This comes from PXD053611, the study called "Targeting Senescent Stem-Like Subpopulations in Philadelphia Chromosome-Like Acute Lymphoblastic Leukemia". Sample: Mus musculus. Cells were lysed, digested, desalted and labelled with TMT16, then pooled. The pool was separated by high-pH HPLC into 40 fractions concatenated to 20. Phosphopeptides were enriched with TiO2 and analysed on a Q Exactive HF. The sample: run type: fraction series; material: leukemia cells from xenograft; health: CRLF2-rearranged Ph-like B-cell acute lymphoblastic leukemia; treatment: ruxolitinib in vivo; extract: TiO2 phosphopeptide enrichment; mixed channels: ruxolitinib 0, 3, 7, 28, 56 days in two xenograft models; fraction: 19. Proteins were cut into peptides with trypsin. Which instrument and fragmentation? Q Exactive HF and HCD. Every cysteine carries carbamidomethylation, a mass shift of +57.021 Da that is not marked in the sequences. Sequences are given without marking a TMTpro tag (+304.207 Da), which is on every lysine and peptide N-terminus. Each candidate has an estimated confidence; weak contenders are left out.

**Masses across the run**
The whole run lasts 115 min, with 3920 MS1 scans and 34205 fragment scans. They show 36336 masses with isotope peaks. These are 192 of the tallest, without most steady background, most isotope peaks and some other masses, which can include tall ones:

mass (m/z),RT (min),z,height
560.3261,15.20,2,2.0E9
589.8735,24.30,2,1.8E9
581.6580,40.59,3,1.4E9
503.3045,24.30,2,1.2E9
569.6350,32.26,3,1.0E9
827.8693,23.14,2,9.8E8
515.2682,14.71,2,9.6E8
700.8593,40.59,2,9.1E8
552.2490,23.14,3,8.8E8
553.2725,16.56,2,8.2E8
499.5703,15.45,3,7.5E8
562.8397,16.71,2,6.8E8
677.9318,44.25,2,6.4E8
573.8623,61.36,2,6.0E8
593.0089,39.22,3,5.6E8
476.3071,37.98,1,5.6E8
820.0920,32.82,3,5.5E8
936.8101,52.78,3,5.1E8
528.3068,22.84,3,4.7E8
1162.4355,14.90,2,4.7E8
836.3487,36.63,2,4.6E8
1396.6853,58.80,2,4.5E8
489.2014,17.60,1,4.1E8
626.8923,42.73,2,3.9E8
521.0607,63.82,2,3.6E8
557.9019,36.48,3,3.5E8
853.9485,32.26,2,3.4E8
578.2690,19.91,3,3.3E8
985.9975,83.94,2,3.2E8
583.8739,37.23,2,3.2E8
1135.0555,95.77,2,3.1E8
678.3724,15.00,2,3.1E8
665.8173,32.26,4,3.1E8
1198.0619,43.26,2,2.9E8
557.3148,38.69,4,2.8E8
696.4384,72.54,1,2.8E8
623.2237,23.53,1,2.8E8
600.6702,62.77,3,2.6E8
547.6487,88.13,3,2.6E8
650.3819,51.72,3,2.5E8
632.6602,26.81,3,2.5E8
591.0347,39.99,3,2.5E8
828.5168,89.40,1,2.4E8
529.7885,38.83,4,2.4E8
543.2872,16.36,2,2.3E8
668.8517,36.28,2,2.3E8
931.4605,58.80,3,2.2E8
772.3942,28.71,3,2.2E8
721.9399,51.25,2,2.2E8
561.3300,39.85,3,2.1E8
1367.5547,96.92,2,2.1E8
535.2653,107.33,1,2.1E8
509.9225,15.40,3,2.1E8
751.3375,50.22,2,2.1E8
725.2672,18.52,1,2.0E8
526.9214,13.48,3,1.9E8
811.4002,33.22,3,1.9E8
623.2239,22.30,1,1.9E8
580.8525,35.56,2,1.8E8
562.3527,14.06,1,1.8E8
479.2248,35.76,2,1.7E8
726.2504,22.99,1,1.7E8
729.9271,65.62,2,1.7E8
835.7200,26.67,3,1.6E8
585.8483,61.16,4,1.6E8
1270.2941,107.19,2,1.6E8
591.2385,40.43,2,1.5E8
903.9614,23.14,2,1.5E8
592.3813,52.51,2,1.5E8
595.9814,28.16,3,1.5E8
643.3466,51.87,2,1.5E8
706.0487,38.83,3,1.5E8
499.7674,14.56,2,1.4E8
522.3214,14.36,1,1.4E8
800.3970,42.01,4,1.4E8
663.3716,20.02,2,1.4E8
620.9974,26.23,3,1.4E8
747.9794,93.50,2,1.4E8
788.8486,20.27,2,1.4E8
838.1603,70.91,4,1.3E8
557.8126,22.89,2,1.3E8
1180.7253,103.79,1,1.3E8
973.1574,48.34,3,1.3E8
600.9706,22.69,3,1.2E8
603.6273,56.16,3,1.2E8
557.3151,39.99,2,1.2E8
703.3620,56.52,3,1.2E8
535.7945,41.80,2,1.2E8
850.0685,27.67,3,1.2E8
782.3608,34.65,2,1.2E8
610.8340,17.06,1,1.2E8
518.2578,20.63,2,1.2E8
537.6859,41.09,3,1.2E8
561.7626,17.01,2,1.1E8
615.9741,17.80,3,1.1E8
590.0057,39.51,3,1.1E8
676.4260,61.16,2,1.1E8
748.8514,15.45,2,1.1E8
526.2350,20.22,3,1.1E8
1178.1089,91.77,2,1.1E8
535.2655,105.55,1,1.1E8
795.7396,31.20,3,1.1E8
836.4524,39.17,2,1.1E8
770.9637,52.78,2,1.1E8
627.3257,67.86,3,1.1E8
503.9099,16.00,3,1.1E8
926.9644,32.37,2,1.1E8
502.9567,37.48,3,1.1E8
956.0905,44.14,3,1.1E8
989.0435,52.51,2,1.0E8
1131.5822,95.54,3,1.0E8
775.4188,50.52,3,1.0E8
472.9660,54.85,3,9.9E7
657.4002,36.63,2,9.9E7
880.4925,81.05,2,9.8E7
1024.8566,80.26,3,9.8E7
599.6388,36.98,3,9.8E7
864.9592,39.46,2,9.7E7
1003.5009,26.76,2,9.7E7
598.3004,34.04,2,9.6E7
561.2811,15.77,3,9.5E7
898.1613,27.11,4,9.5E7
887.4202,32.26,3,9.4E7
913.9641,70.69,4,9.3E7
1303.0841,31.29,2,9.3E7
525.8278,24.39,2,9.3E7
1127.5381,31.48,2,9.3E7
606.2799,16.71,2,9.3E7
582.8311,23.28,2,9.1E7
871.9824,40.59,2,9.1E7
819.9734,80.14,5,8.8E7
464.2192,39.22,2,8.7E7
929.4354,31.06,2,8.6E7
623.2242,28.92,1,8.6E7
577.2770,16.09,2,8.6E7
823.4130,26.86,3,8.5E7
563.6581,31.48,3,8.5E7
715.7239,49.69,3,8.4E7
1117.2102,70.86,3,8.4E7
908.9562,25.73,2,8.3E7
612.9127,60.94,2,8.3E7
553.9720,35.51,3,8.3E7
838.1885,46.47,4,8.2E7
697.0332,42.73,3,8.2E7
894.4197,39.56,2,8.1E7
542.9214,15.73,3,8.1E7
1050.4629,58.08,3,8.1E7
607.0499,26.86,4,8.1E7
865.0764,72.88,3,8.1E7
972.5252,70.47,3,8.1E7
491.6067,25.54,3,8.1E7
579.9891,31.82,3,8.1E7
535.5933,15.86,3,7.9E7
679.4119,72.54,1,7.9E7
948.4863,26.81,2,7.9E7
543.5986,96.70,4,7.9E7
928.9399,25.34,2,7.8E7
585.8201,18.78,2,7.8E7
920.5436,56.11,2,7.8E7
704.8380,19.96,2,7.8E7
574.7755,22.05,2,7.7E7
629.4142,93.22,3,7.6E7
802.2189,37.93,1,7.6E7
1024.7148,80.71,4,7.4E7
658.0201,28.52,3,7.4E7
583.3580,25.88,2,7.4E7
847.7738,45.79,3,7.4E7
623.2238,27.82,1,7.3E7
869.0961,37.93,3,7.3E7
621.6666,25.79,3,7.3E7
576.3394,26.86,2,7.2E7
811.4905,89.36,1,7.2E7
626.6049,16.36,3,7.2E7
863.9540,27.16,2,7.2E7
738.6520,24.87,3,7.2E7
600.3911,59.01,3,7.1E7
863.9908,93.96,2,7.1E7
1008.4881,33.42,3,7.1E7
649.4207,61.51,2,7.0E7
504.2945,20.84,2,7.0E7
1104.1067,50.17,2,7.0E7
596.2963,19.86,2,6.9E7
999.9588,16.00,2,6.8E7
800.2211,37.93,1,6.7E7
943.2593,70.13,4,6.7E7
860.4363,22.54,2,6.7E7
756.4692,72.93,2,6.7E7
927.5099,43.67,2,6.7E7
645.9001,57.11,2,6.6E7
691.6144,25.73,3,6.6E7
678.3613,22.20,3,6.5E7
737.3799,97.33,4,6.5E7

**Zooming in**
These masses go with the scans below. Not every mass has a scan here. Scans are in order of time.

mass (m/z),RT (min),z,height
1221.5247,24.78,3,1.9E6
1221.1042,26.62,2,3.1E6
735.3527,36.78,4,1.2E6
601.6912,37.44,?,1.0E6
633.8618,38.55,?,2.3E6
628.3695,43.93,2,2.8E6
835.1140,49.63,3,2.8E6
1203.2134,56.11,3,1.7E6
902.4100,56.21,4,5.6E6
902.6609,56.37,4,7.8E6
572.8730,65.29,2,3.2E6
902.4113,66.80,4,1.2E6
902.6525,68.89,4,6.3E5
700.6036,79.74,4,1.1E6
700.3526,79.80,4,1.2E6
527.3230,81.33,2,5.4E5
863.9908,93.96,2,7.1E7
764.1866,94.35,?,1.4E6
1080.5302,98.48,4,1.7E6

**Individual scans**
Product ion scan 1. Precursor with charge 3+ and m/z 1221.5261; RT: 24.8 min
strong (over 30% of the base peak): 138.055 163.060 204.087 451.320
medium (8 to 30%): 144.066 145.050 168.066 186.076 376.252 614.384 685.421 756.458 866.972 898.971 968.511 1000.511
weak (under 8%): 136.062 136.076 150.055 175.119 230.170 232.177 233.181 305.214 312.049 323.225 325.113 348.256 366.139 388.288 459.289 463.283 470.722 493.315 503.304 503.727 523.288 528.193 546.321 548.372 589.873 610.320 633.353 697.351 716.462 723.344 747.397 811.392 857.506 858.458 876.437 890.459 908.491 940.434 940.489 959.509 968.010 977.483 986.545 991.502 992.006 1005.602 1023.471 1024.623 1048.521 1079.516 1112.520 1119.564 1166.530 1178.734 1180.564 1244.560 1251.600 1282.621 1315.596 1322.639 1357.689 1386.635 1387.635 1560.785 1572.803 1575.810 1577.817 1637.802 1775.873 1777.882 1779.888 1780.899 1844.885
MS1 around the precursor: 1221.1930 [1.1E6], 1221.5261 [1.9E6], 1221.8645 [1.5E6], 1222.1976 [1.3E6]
Top hit: AM[Oxidation]SSN[Glycan:HexNAc2Hex9]ETAAYK isolated at M+1
Match confidence: 0.90
Next best: none
Interpreted peaks: imm Y (136.08), oxonium HexNAc fragment (138.06), oxonium HexNAc fragment (144.07), oxonium HexNAc-2H2O (168.07), oxonium HexNAc-H2O (186.08), oxonium HexNAc (204.09), intact tag (305.21), a1 (348.26), oxonium HexHexNAc (366.14), b1 (376.25), y1 (451.32), b2-64 (459.29), b2 (523.29), oxonium Hex2HexNAc (528.19), b3-64 (546.32), b3 (610.32), y2 (614.38), b4-64 (633.35), y3 (685.42), b4 (697.35), b5-64 (747.40), y4 (756.46), b5 (811.39), y5 (857.51), b6-64 (876.44), Y0^2 (898.97), b6 (940.43), b7-64 (977.48), y6 (986.55), Y1^2 (1000.51), b7-18 (1023.47), b8-64 (1048.52), b8 (1112.52), b9-64 (1119.56), b9-17 (1166.53), b10-64 (1282.62), y10-64 (1357.69)

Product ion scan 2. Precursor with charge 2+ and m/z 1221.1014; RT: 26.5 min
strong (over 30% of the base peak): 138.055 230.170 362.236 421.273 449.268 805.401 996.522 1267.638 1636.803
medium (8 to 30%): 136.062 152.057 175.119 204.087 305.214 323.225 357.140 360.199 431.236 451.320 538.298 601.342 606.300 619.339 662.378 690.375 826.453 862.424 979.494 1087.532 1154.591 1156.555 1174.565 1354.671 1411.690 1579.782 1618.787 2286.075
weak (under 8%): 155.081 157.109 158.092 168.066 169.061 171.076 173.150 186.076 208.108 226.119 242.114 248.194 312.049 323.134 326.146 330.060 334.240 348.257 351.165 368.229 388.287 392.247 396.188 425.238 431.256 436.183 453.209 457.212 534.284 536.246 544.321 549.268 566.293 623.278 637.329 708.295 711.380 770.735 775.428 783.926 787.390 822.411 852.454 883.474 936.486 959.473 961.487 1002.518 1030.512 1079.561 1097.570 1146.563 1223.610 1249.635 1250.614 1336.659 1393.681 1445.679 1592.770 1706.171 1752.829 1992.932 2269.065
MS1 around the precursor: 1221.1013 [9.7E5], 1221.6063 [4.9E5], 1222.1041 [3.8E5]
Top hit: GSP[Oxidation]GADGPAGSP[Oxidation]GTP[Oxidation]GPQGIAGQR
Match confidence: 0.75
Next best: none
Interpreted peaks: internal GP (155.08), y1-18 (157.11), y1-17 (158.09), internal P[Oxidation]G (171.08), y1 (175.12), internal PQ (226.12), internal P[Oxidation]GA (242.11), intact tag (305.21), a1 (334.24), internal P[Oxidation]GAD (357.14), y3 (360.20), b1 (362.24), internal P[Oxidation]GPQ (396.19), a2 (421.27), y4 (431.24), b2-18 (431.26), b2 (449.27), internal P[Oxidation]GPQG (453.21), y5 (544.32), internal P[Oxidation]GPQGI (566.29), y6 (601.34), b4 (619.34), a5 (662.38), b5 (690.38), b6-18 (787.39), b6 (805.40), y8 (826.45), b7 (862.42), y9 (883.47), b8 (959.47), y10-17 (979.49), y10 (996.52), a9 (1002.52), b9 (1030.51), y11-18 (1079.56), b10 (1087.53), y11 (1097.57), a11 (1146.56), y12 (1154.59), b11-18 (1156.56), b11 (1174.57), y13-18 (1249.64), y13-17 (1250.61), y13 (1267.64), y14-18 (1336.66), y14 (1354.67), y15-18 (1393.68), y15 (1411.69), b14 (1445.68), y17 (1579.78), y18-18 (1618.79), y18 (1636.80), y22 (1992.93)

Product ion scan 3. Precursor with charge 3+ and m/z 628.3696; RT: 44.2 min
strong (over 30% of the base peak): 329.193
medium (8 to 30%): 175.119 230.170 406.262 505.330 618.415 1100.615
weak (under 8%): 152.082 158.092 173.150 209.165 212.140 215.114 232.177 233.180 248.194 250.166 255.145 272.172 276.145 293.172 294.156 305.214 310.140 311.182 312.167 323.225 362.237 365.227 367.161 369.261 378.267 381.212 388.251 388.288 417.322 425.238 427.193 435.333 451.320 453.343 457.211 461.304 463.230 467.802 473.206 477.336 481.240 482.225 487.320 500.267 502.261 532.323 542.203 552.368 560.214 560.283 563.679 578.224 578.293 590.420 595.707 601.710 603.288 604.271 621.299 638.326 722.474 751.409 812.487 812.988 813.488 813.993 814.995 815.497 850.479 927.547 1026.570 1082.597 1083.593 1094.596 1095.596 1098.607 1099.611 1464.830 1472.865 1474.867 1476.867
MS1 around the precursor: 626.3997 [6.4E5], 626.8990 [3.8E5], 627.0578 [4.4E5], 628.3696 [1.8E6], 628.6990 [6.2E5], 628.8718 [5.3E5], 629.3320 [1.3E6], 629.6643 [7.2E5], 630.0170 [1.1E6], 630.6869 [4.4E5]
Top hit: unidentified

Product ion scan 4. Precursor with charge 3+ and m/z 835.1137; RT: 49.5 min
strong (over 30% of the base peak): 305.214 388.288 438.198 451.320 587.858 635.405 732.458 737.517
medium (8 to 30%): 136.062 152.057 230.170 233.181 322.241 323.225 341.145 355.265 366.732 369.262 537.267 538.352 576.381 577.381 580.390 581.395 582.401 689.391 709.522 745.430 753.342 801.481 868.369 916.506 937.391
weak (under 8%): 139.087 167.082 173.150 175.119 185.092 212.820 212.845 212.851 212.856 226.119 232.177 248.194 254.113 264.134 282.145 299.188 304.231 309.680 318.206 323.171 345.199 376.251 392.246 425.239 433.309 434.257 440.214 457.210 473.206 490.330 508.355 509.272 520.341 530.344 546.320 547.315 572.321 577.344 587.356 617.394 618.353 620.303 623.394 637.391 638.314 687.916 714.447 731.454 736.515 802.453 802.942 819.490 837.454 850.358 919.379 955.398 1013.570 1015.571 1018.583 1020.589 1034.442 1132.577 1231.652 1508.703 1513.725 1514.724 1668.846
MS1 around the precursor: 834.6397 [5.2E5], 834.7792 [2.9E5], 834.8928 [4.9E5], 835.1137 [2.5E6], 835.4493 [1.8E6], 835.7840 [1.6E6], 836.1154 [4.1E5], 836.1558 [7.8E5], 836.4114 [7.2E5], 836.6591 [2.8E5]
Top hit: KPPQDVTDDS[Phospho]PPSK
Match confidence: 0.99
Next best: none
Interpreted peaks: internal PS-18 (167.08), internal PS (185.09), internal PQ (226.12), internal PPS-18 (264.13), internal PPS (282.15), intact tag (305.21), y3^2 (318.21), internal PPQ (323.17), internal PQD (341.15), y4^2 (366.73), b1^2 (369.26), y1-18 (433.31), internal PPQD (438.20), internal PQDV (440.21), y1 (451.32), y2-18 (520.34), b4^2 (530.34), internal PPQDV (537.27), y2 (538.35), b5^2 (587.86), y3-18 (617.39), y3 (635.41), b6^2 (637.39), internal PPQDVT (638.31), b7^2 (687.92), a1 (709.52), y4-18 (714.45), y4 (732.46), b1 (737.52), b8^2 (745.43), y5-98 (801.48), prec-98^3 (802.45), b9^2 (802.94), b10-98^2 (837.45), y6-98 (916.51), y8-98 (1132.58), y9-98 (1231.65), y13-98 (1668.85)

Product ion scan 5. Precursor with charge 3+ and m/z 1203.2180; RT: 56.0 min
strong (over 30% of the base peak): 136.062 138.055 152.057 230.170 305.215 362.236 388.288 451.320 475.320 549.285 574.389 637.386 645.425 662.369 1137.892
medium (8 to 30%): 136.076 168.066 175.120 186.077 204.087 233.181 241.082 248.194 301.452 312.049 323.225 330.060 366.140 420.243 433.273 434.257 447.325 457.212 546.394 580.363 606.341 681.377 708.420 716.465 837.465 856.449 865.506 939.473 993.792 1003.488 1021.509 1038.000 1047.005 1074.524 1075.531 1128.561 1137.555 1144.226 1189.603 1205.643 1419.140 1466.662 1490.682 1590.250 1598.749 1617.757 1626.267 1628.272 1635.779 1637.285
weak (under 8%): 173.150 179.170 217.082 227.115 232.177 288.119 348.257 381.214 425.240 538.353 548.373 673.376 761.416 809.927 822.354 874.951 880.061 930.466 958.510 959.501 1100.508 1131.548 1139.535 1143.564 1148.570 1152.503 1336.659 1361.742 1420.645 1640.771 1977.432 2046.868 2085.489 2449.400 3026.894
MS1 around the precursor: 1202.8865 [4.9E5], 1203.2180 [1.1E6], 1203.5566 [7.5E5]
Top hit: GLVAAY[Phospho]S[Phospho]GESDSEEEQERGGPEREEK isolated at M+1
Match confidence: 0.50
Next best: GLVAAYS[Phospho]GESDS[Phospho]EEEQERGGPEREEK isolated at M+1 - 0.15; GLVAAY[Phospho]SGES[Phospho]DSEEEQERGGPEREEK isolated at M+1 - 0.10; GLVAAY[Phospho]SGESDS[Phospho]EEEQERGGPEREEK isolated at M+1 - 0.10
The fragments leave the site open.
Interpreted peaks, taking the likeliest candidate: imm Y (136.08), intact tag (305.22), b1 (362.24), a2 (447.33), y1 (451.32), b2 (475.32), a3 (546.39), b3 (574.39), y2 (580.36), b4 (645.43), y9^2 (681.38), b5 (716.47), y11^2 (809.93), y4 (865.51), b6 (959.50), y14^2 (1003.49), y15-18^2 (1038.00), y15^2 (1047.01), b18-98^2 (1152.50), y8 (1205.64), y9 (1361.74)

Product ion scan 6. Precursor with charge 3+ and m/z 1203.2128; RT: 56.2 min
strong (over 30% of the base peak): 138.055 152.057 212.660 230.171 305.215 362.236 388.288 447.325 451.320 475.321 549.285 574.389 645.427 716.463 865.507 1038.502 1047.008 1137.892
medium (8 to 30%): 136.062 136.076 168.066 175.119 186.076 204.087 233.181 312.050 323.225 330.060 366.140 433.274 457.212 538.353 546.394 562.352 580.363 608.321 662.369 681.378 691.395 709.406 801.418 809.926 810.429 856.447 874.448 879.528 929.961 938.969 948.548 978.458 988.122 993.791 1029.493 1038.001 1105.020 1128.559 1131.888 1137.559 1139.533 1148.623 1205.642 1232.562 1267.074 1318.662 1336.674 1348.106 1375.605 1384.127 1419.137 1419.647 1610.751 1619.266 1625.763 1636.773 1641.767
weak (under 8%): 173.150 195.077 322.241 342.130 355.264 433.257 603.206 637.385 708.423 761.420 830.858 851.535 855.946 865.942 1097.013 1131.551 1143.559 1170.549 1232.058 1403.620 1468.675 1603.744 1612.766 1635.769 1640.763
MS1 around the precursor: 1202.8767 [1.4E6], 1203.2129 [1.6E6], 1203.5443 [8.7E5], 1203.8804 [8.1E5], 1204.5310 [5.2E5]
Top hit: GLVAAYS[Phospho]GESDS[Phospho]EEEQERGGPEREEK isolated at M+1
Match confidence: 0.60
Next best: GLVAAYS[Phospho]GES[Phospho]DSEEEQERGGPEREEK isolated at M+1 - 0.35
The fragments leave the site open.
Interpreted peaks, taking the likeliest candidate: imm Y (136.08), intact tag (305.22), b1 (362.24), y4^2 (433.26), a2 (447.33), y1 (451.32), b2 (475.32), a3 (546.39), y2-18 (562.35), b3 (574.39), y2 (580.36), b4 (645.43), y9^2 (681.38), y3-18 (691.40), y3 (709.41), b5 (716.46), y11-17^2 (801.42), y11^2 (809.93), y11^2 iso1 (810.43), a6 (851.54), y4 (865.51), y12-17^2 (865.94), y12^2 (874.45), b6 (879.53), y13-18^2 (929.96), y13^2 (938.97), b7-98 (948.55), y15-98^2 (1038.00), y15-98^2 iso1 (1038.50), y7 (1148.62), y8 (1205.64), y19-98^2 (1232.06), y19-98^2 iso1 (1232.56), b11-98 (1336.67)

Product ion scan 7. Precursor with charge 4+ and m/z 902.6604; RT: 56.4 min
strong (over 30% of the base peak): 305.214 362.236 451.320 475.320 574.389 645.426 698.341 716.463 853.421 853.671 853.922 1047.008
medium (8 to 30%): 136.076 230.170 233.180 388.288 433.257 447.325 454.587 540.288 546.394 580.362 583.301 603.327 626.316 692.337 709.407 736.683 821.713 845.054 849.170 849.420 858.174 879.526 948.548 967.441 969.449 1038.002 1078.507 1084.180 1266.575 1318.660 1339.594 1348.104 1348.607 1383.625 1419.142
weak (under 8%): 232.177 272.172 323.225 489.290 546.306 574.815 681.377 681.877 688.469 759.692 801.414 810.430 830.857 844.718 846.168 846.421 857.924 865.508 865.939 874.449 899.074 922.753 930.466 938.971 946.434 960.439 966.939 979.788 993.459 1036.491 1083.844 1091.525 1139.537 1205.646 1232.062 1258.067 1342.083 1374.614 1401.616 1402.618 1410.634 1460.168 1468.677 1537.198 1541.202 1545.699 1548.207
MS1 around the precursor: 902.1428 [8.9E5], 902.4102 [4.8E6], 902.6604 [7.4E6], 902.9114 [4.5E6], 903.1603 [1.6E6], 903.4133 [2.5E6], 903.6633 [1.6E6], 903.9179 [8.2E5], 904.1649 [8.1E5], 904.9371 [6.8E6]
Top hit: GLVAAYS[Phospho]GES[Phospho]DSEEEQERGGPEREEK isolated at M+1
Match confidence: 0.70
Next best: GLVAAYS[Phospho]GESDS[Phospho]EEEQERGGPEREEK isolated at M+1 - 0.25
The fragments leave the site open.
Interpreted peaks, taking the likeliest candidate: imm Y (136.08), intact tag (305.21), b1 (362.24), y4^2 (433.26), a2 (447.33), y1 (451.32), y9^3 (454.59), b2 (475.32), y11^3 (540.29), y6^2 (546.31), a3 (546.39), b3 (574.39), y7^2 (574.82), y2 (580.36), y12^3 (583.30), y8^2 (603.33), y13^3 (626.32), b4 (645.43), y9^2 (681.38), y9^2 iso1 (681.88), a5 (688.47), y15^3 (698.34), y3 (709.41), b5 (716.46), y16^3 (736.68), y11-17^2 (801.41), y4 (865.51), y12-17^2 (865.94), y12^2 (874.45), b6 (879.53), y13^2 (938.97), b7-98 (948.55), y15-18^2 (1038.00), y15^2 (1047.01), y8 (1205.65), y19-98^2 (1232.06)

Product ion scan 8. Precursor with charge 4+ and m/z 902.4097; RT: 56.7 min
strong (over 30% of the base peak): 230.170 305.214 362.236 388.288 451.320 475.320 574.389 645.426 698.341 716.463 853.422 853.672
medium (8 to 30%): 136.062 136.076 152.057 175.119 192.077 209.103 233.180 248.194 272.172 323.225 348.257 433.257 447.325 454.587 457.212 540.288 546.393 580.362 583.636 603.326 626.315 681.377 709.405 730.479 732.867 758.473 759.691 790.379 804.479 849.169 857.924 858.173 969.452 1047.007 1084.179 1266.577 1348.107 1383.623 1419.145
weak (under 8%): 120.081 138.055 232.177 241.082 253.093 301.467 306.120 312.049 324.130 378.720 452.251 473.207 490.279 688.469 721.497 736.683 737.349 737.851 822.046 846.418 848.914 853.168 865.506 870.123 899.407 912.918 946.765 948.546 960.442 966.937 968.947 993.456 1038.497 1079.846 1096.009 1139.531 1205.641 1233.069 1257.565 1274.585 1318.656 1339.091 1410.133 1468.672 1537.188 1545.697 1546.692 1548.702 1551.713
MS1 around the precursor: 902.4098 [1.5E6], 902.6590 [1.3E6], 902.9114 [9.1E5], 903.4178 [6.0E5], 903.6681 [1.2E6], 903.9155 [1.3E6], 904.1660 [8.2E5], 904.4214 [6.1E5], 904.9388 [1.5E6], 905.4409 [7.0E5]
Top hit: GLVAAYS[Phospho]GES[Phospho]DSEEEQERGGPEREEK
Match confidence: 0.85
Next best: GLVAAY[Phospho]S[Phospho]GESDSEEEQERGGPEREEK - 0.05
The fragments leave the site open.
Interpreted peaks, taking the likeliest candidate: imm Y (136.08), intact tag (305.21), b1 (362.24), y4^2 (433.26), a2 (447.33), y1 (451.32), y9^3 (454.59), b2 (475.32), y11^3 (540.29), a3 (546.39), b3 (574.39), y2 (580.36), y8^2 (603.33), y13^3 (626.32), b4 (645.43), y9^2 (681.38), a5 (688.47), y15^3 (698.34), y3 (709.41), b5 (716.46), y16^3 (736.68), y4 (865.51), b7-98 (948.55), y15-17^2 (1038.50), y15^2 (1047.01), y16-17^2 (1096.01), y8 (1205.64)

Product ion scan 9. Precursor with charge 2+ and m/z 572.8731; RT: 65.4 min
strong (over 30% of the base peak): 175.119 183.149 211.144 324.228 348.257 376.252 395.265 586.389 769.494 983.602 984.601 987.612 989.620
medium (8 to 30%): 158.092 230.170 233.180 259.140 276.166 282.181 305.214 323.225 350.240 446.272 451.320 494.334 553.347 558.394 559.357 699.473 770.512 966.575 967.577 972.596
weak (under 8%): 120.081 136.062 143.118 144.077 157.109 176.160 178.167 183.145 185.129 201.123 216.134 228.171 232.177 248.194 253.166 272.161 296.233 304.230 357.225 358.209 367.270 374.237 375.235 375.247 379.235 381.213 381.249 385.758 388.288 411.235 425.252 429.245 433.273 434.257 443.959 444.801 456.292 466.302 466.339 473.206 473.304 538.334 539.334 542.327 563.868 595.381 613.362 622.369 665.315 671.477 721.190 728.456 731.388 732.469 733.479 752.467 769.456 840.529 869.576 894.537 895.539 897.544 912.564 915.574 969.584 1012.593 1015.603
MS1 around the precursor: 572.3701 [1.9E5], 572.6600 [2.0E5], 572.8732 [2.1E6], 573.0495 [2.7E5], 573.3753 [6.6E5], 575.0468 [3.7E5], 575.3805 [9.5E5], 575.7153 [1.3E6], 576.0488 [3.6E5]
Top hit: APIIAVTR
Match confidence: 0.99
Next best: none
Interpreted peaks: y1-18 (157.11), y1-17 (158.09), y1 (175.12), y2-17 (259.14), internal AVT (272.16), y2 (276.17), intact tag (305.21), internal PII (324.23), a1 (348.26), y3-18 (357.23), y3-17 (358.21), y3 (375.24), b1 (376.25), internal PIIA (395.27), y4-17 (429.25), y4 (446.27), b2 (473.30), internal PIIAV (494.33), y5-17 (542.33), a3 (558.39), y5 (559.36), prec-18^2 (563.87), b3 (586.39), internal PIIAVT (595.38), a4 (671.48), b4 (699.47), y7-17 (752.47), y7 (769.49), b5 (770.51), b6 (869.58)

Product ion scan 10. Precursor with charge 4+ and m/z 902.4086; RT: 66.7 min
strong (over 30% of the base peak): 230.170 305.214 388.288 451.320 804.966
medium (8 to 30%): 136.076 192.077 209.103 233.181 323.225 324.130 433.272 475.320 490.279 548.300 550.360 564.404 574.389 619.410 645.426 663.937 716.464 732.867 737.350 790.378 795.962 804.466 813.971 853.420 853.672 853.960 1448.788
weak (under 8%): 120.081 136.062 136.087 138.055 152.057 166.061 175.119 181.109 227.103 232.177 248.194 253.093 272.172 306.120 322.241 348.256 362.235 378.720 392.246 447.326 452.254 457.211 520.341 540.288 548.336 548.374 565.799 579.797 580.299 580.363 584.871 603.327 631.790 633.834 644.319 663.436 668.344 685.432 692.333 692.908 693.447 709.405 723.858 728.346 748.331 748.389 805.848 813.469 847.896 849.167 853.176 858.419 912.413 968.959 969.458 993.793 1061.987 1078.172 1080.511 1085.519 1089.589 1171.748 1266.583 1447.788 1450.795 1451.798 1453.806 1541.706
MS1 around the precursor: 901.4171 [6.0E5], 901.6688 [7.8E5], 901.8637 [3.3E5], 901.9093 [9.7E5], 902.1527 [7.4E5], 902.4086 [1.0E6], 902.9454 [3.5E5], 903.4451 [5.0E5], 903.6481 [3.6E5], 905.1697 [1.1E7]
Top hit: GLVAAY[Phospho]S[Phospho]GESDSEEEQERGGPEREEK
Match confidence: 0.30
Next best: GLVAAYS[Phospho]GES[Phospho]DSEEEQERGGPEREEK - 0.15; GLVAAY[Phospho]SGES[Phospho]DSEEEQERGGPEREEK - 0.15; GLVAAYS[Phospho]GESDS[Phospho]EEEQERGGPEREEK - 0.15
The fragments leave the site open.
Interpreted peaks, taking the likeliest candidate: imm Y (136.08), intact tag (305.21), b1 (362.24), a2 (447.33), y1 (451.32), b2 (475.32), y11^3 (540.29), b3 (574.39), y2 (580.36), y8^2 (603.33), b4 (645.43), y3 (709.41), b5 (716.46)

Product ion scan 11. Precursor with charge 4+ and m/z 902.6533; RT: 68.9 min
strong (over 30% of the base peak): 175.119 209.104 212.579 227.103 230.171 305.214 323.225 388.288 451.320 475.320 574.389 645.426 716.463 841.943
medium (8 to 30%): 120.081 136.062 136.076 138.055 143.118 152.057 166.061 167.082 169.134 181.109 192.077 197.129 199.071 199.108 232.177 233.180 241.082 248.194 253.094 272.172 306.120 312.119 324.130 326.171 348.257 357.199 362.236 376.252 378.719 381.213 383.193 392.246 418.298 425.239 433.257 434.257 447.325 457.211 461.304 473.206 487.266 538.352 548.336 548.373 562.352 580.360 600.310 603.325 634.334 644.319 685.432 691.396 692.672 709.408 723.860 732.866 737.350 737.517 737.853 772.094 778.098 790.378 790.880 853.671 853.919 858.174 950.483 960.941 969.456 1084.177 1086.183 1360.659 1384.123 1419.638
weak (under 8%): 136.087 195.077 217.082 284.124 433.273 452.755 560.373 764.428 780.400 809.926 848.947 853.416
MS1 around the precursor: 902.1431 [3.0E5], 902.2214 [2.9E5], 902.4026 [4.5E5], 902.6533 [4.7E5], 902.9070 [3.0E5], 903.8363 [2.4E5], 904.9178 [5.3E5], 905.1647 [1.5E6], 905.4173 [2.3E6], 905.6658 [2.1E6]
Top hit: GLVAAY[Phospho]S[Phospho]GESDSEEEQERGGPEREEK isolated at M+1
Match confidence: 0.20
Next best: GLVAAYS[Phospho]GES[Phospho]DSEEEQERGGPEREEK isolated at M+1 - 0.20; GLVAAYS[Phospho]GESDS[Phospho]EEEQERGGPEREEK isolated at M+1 - 0.20; GLVAAY[Phospho]SGES[Phospho]DSEEEQERGGPEREEK isolated at M+1 - 0.10
The fragments leave the site open.
Interpreted peaks, taking the likeliest candidate: imm Y (136.08), internal GPE (284.12), intact tag (305.21), b1 (362.24), y4^2 (433.26), a2 (447.33), y1 (451.32), b2 (475.32), y2-18 (562.35), b3 (574.39), y2 (580.36), y8^2 (603.33), b4 (645.43), y3-18 (691.40), y3 (709.41), b5 (716.46), y11^2 (809.93)

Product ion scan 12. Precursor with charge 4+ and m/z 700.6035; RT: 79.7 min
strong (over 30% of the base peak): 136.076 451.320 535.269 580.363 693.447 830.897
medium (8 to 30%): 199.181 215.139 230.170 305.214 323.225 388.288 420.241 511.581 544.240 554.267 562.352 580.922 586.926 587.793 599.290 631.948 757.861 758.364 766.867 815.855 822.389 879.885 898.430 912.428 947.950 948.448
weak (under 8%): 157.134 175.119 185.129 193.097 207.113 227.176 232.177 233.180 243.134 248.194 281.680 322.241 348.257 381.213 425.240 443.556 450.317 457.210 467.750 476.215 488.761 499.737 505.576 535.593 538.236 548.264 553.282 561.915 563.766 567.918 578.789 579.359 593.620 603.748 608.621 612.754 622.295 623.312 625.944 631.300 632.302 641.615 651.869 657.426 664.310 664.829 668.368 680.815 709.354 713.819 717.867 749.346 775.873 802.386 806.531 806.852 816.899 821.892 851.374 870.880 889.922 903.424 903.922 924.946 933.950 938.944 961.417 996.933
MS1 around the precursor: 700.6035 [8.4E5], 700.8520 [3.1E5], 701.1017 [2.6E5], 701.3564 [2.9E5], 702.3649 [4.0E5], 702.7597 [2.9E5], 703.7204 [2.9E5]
Top hit: DDERRES[Phospho]ATADAGYAILEK isolated at M+1
Match confidence: 0.98
Next best: none
Interpreted peaks: imm Y (136.08), internal AI-28 (157.13), internal AI (185.13), internal IL-28 (199.18), internal LE-28 (215.14), internal IL (227.18), internal LE (243.13), y2-18^2 (281.68), intact tag (305.21), b1 (420.24), y1 (451.32), b5^2 (488.76), b2 (535.27), b11^3 (544.24), b6^2 (553.28), y2-18 (562.35), b12^3 (567.92), y2 (580.36), b13^3 (586.93), b7-98^2 (587.79), b8-98^2 (623.31), b3 (664.31), y3 (693.45), b10-98^2 (709.35), b9-18^2 (713.82), b11-98^2 (766.87), y4 (806.53), b11-18^2 (806.85), b11^2 (815.86), b13-98^2 (830.90), b12^2 (851.37), b13-18^2 (870.88), b13^2 (879.89), y14-17^2 (903.42), y14-17^2 iso1 (903.92), b14-98^2 (912.43), b15-98^2 (947.95), b15-98^2 iso1 (948.45), b14^2 (961.42), b15^2 (996.93)

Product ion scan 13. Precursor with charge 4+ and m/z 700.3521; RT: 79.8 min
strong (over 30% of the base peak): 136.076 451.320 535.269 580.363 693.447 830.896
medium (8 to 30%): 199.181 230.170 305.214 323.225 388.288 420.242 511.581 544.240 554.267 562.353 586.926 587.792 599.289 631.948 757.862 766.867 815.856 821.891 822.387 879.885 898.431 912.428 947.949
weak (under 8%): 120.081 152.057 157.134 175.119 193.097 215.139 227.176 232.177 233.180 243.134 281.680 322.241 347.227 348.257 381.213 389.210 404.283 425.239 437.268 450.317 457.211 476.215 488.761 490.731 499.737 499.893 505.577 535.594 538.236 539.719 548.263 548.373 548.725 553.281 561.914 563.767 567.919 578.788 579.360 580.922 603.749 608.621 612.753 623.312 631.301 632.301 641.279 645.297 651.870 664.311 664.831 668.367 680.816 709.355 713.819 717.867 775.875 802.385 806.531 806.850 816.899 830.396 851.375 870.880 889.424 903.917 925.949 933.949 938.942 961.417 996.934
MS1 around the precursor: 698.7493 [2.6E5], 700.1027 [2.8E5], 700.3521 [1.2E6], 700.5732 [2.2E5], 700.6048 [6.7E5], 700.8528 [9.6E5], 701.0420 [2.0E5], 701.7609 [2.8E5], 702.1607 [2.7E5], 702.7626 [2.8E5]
Top hit: DDERRES[Phospho]ATADAGYAILEK
Match confidence: 0.98
Next best: none
Interpreted peaks: imm Y (136.08), internal IL-28 (199.18), internal LE-28 (215.14), internal IL (227.18), internal LE (243.13), y2-18^2 (281.68), intact tag (305.21), y3^2 (347.23), b1 (420.24), y1 (451.32), b5^2 (488.76), b2 (535.27), b11^3 (544.24), b6^2 (553.28), y2-18 (562.35), b12^3 (567.92), y2 (580.36), b13^3 (586.93), b7-98^2 (587.79), b8-98^2 (623.31), b14^3 (641.28), b3 (664.31), y3 (693.45), b10-98^2 (709.36), b9-18^2 (713.82), b11-98^2 (766.87), b12-98^2 (802.39), y4 (806.53), b11-18^2 (806.85), b11^2 (815.86), b13-98^2 (830.90), b12^2 (851.38), b13-18^2 (870.88), b13^2 (879.89), b14-98^2 (912.43), b15-98^2 (947.95), b14^2 (961.42), b15^2 (996.93)

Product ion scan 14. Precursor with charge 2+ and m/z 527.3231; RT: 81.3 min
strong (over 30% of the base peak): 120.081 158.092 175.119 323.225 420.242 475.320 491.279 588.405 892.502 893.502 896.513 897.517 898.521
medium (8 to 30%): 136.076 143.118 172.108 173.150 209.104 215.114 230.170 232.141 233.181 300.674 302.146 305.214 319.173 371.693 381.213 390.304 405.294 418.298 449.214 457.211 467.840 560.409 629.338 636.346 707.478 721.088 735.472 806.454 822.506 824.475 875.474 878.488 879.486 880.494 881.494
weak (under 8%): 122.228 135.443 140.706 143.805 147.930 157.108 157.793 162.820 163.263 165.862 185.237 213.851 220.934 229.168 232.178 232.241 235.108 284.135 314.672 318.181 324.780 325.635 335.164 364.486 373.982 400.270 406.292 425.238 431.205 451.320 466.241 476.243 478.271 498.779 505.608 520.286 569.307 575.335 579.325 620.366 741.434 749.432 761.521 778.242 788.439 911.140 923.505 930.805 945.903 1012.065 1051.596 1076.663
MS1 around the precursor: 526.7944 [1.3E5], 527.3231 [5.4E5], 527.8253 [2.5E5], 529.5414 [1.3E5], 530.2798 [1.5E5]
Top hit: LGLFSGR
Match confidence: 0.99
Next best: none
Interpreted peaks: imm F (120.08), y1-18 (157.11), y1-17 (158.09), y1 (175.12), y2-17 (215.11), y2 (232.14), y3-17 (302.15), intact tag (305.21), internal GLF (318.18), y3 (319.17), a1 (390.30), b1 (418.30), y4-17 (449.21), y4 (466.24), b2 (475.32), a3 (560.41), y5 (579.33), b3 (588.41), y6 (636.35), a4 (707.48), b4 (735.47), b5 (822.51)

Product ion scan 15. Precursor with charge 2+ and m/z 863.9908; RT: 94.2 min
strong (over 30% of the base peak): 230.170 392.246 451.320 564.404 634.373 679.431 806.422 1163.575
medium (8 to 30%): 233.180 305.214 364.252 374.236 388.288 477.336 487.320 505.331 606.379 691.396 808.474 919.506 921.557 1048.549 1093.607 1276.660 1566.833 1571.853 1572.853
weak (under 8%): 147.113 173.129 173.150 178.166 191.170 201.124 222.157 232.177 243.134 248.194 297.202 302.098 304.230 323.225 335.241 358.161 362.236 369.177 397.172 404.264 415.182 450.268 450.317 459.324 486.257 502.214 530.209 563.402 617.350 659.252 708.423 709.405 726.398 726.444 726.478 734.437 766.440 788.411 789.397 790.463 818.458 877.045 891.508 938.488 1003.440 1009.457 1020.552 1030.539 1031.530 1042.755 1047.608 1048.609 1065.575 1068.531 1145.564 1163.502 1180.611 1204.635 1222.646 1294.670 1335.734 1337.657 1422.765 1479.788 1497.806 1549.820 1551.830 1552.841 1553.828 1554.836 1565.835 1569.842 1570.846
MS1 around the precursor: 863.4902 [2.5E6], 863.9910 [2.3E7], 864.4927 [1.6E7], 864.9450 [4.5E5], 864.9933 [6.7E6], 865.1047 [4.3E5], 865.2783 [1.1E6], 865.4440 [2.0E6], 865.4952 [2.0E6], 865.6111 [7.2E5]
Top hit: SLEGDLEDLK
Match confidence: 0.99
Next best: none
Interpreted peaks: internal LE (243.13), internal EGD (302.10), intact tag (305.21), internal DLE (358.16), a1 (364.25), b1 (392.25), internal LEGD (415.18), y1 (451.32), a2 (477.34), b2-18 (487.32), b2 (505.33), y2 (564.40), a3 (606.38), b3 (634.37), y3 (679.43), b4 (691.40), b5-18 (788.41), y4-18 (790.46), b5 (806.42), y4 (808.47), a6 (891.51), b6 (919.51), y5 (921.56), a7 (1020.55), b7-18 (1030.54), b7 (1048.55), y7 (1093.61), b8-18 (1145.56), b8 (1163.58), y8-18 (1204.64), y8 (1222.65), b9 (1276.66), y9 (1335.73)

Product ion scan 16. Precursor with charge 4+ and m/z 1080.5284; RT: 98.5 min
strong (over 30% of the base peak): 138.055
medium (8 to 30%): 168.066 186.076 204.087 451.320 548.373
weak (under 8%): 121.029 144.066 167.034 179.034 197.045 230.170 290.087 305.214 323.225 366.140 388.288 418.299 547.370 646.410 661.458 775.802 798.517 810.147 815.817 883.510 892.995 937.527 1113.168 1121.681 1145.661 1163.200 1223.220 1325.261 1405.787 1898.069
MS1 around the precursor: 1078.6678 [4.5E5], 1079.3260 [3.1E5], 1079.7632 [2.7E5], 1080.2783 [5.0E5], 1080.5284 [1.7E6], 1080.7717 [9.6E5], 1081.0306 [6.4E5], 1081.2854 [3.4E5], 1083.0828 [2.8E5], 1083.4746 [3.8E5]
Top hit: LLDLSRNNLTHLPK with an N-glycan of about 2077 Da, composition not settled
Match confidence: 0.90
Next best: none
Interpreted peaks: oxonium HexNAc fragment (138.06), oxonium HexNAc fragment (144.07), oxonium HexNAc-2H2O (168.07), oxonium HexNAc-H2O (186.08), oxonium HexNAc (204.09), intact tag (305.21), oxonium HexHexNAc (366.14), b1 (418.30), y1 (451.32), y2 (548.37), b3 (646.41), y3 (661.46), y4 (798.52), Y1^3 (815.82), Y2^3 (883.51), Y3^3 (937.53), Y0^2 (1121.68), Y1^2 (1223.22), Y3^2 (1405.79)

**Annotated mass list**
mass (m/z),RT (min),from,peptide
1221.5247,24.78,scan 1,AM[Oxidation]SSN[Glycan:HexNAc2Hex9]ETAAYK isolated at M+1
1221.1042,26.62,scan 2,GSP[Oxidation]GADGPAGSP[Oxidation]GTP[Oxidation]GPQGIAGQR (uncertain)
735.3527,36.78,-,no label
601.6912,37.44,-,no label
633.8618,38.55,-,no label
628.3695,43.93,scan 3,no label
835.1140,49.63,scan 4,KPPQDVTDDS[Phospho]PPSK
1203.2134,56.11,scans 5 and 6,GLVAAYS[Phospho]GESDS[Phospho]EEEQERGGPEREEK isolated at M+1 (site uncertain)
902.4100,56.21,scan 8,GLVAAYS[Phospho]GES[Phospho]DSEEEQERGGPEREEK (site uncertain)
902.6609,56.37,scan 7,GLVAAYS[Phospho]GES[Phospho]DSEEEQERGGPEREEK isolated at M+1 (site uncertain)
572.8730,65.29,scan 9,APIIAVTR
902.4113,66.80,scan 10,GLVAAY[Phospho]S[Phospho]GESDSEEEQERGGPEREEK (only a guess)
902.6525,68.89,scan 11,GLVAAY[Phospho]S[Phospho]GESDSEEEQERGGPEREEK isolated at M+1 (only a guess)
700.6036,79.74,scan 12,DDERRES[Phospho]ATADAGYAILEK isolated at M+1
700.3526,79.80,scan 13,DDERRES[Phospho]ATADAGYAILEK
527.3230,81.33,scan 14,LGLFSGR
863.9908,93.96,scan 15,SLEGDLEDLK
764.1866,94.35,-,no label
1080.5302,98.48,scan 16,"LLDLSRNNLTHLPK, glycosylated (about 2077 Da of glycan, composition uncertain)"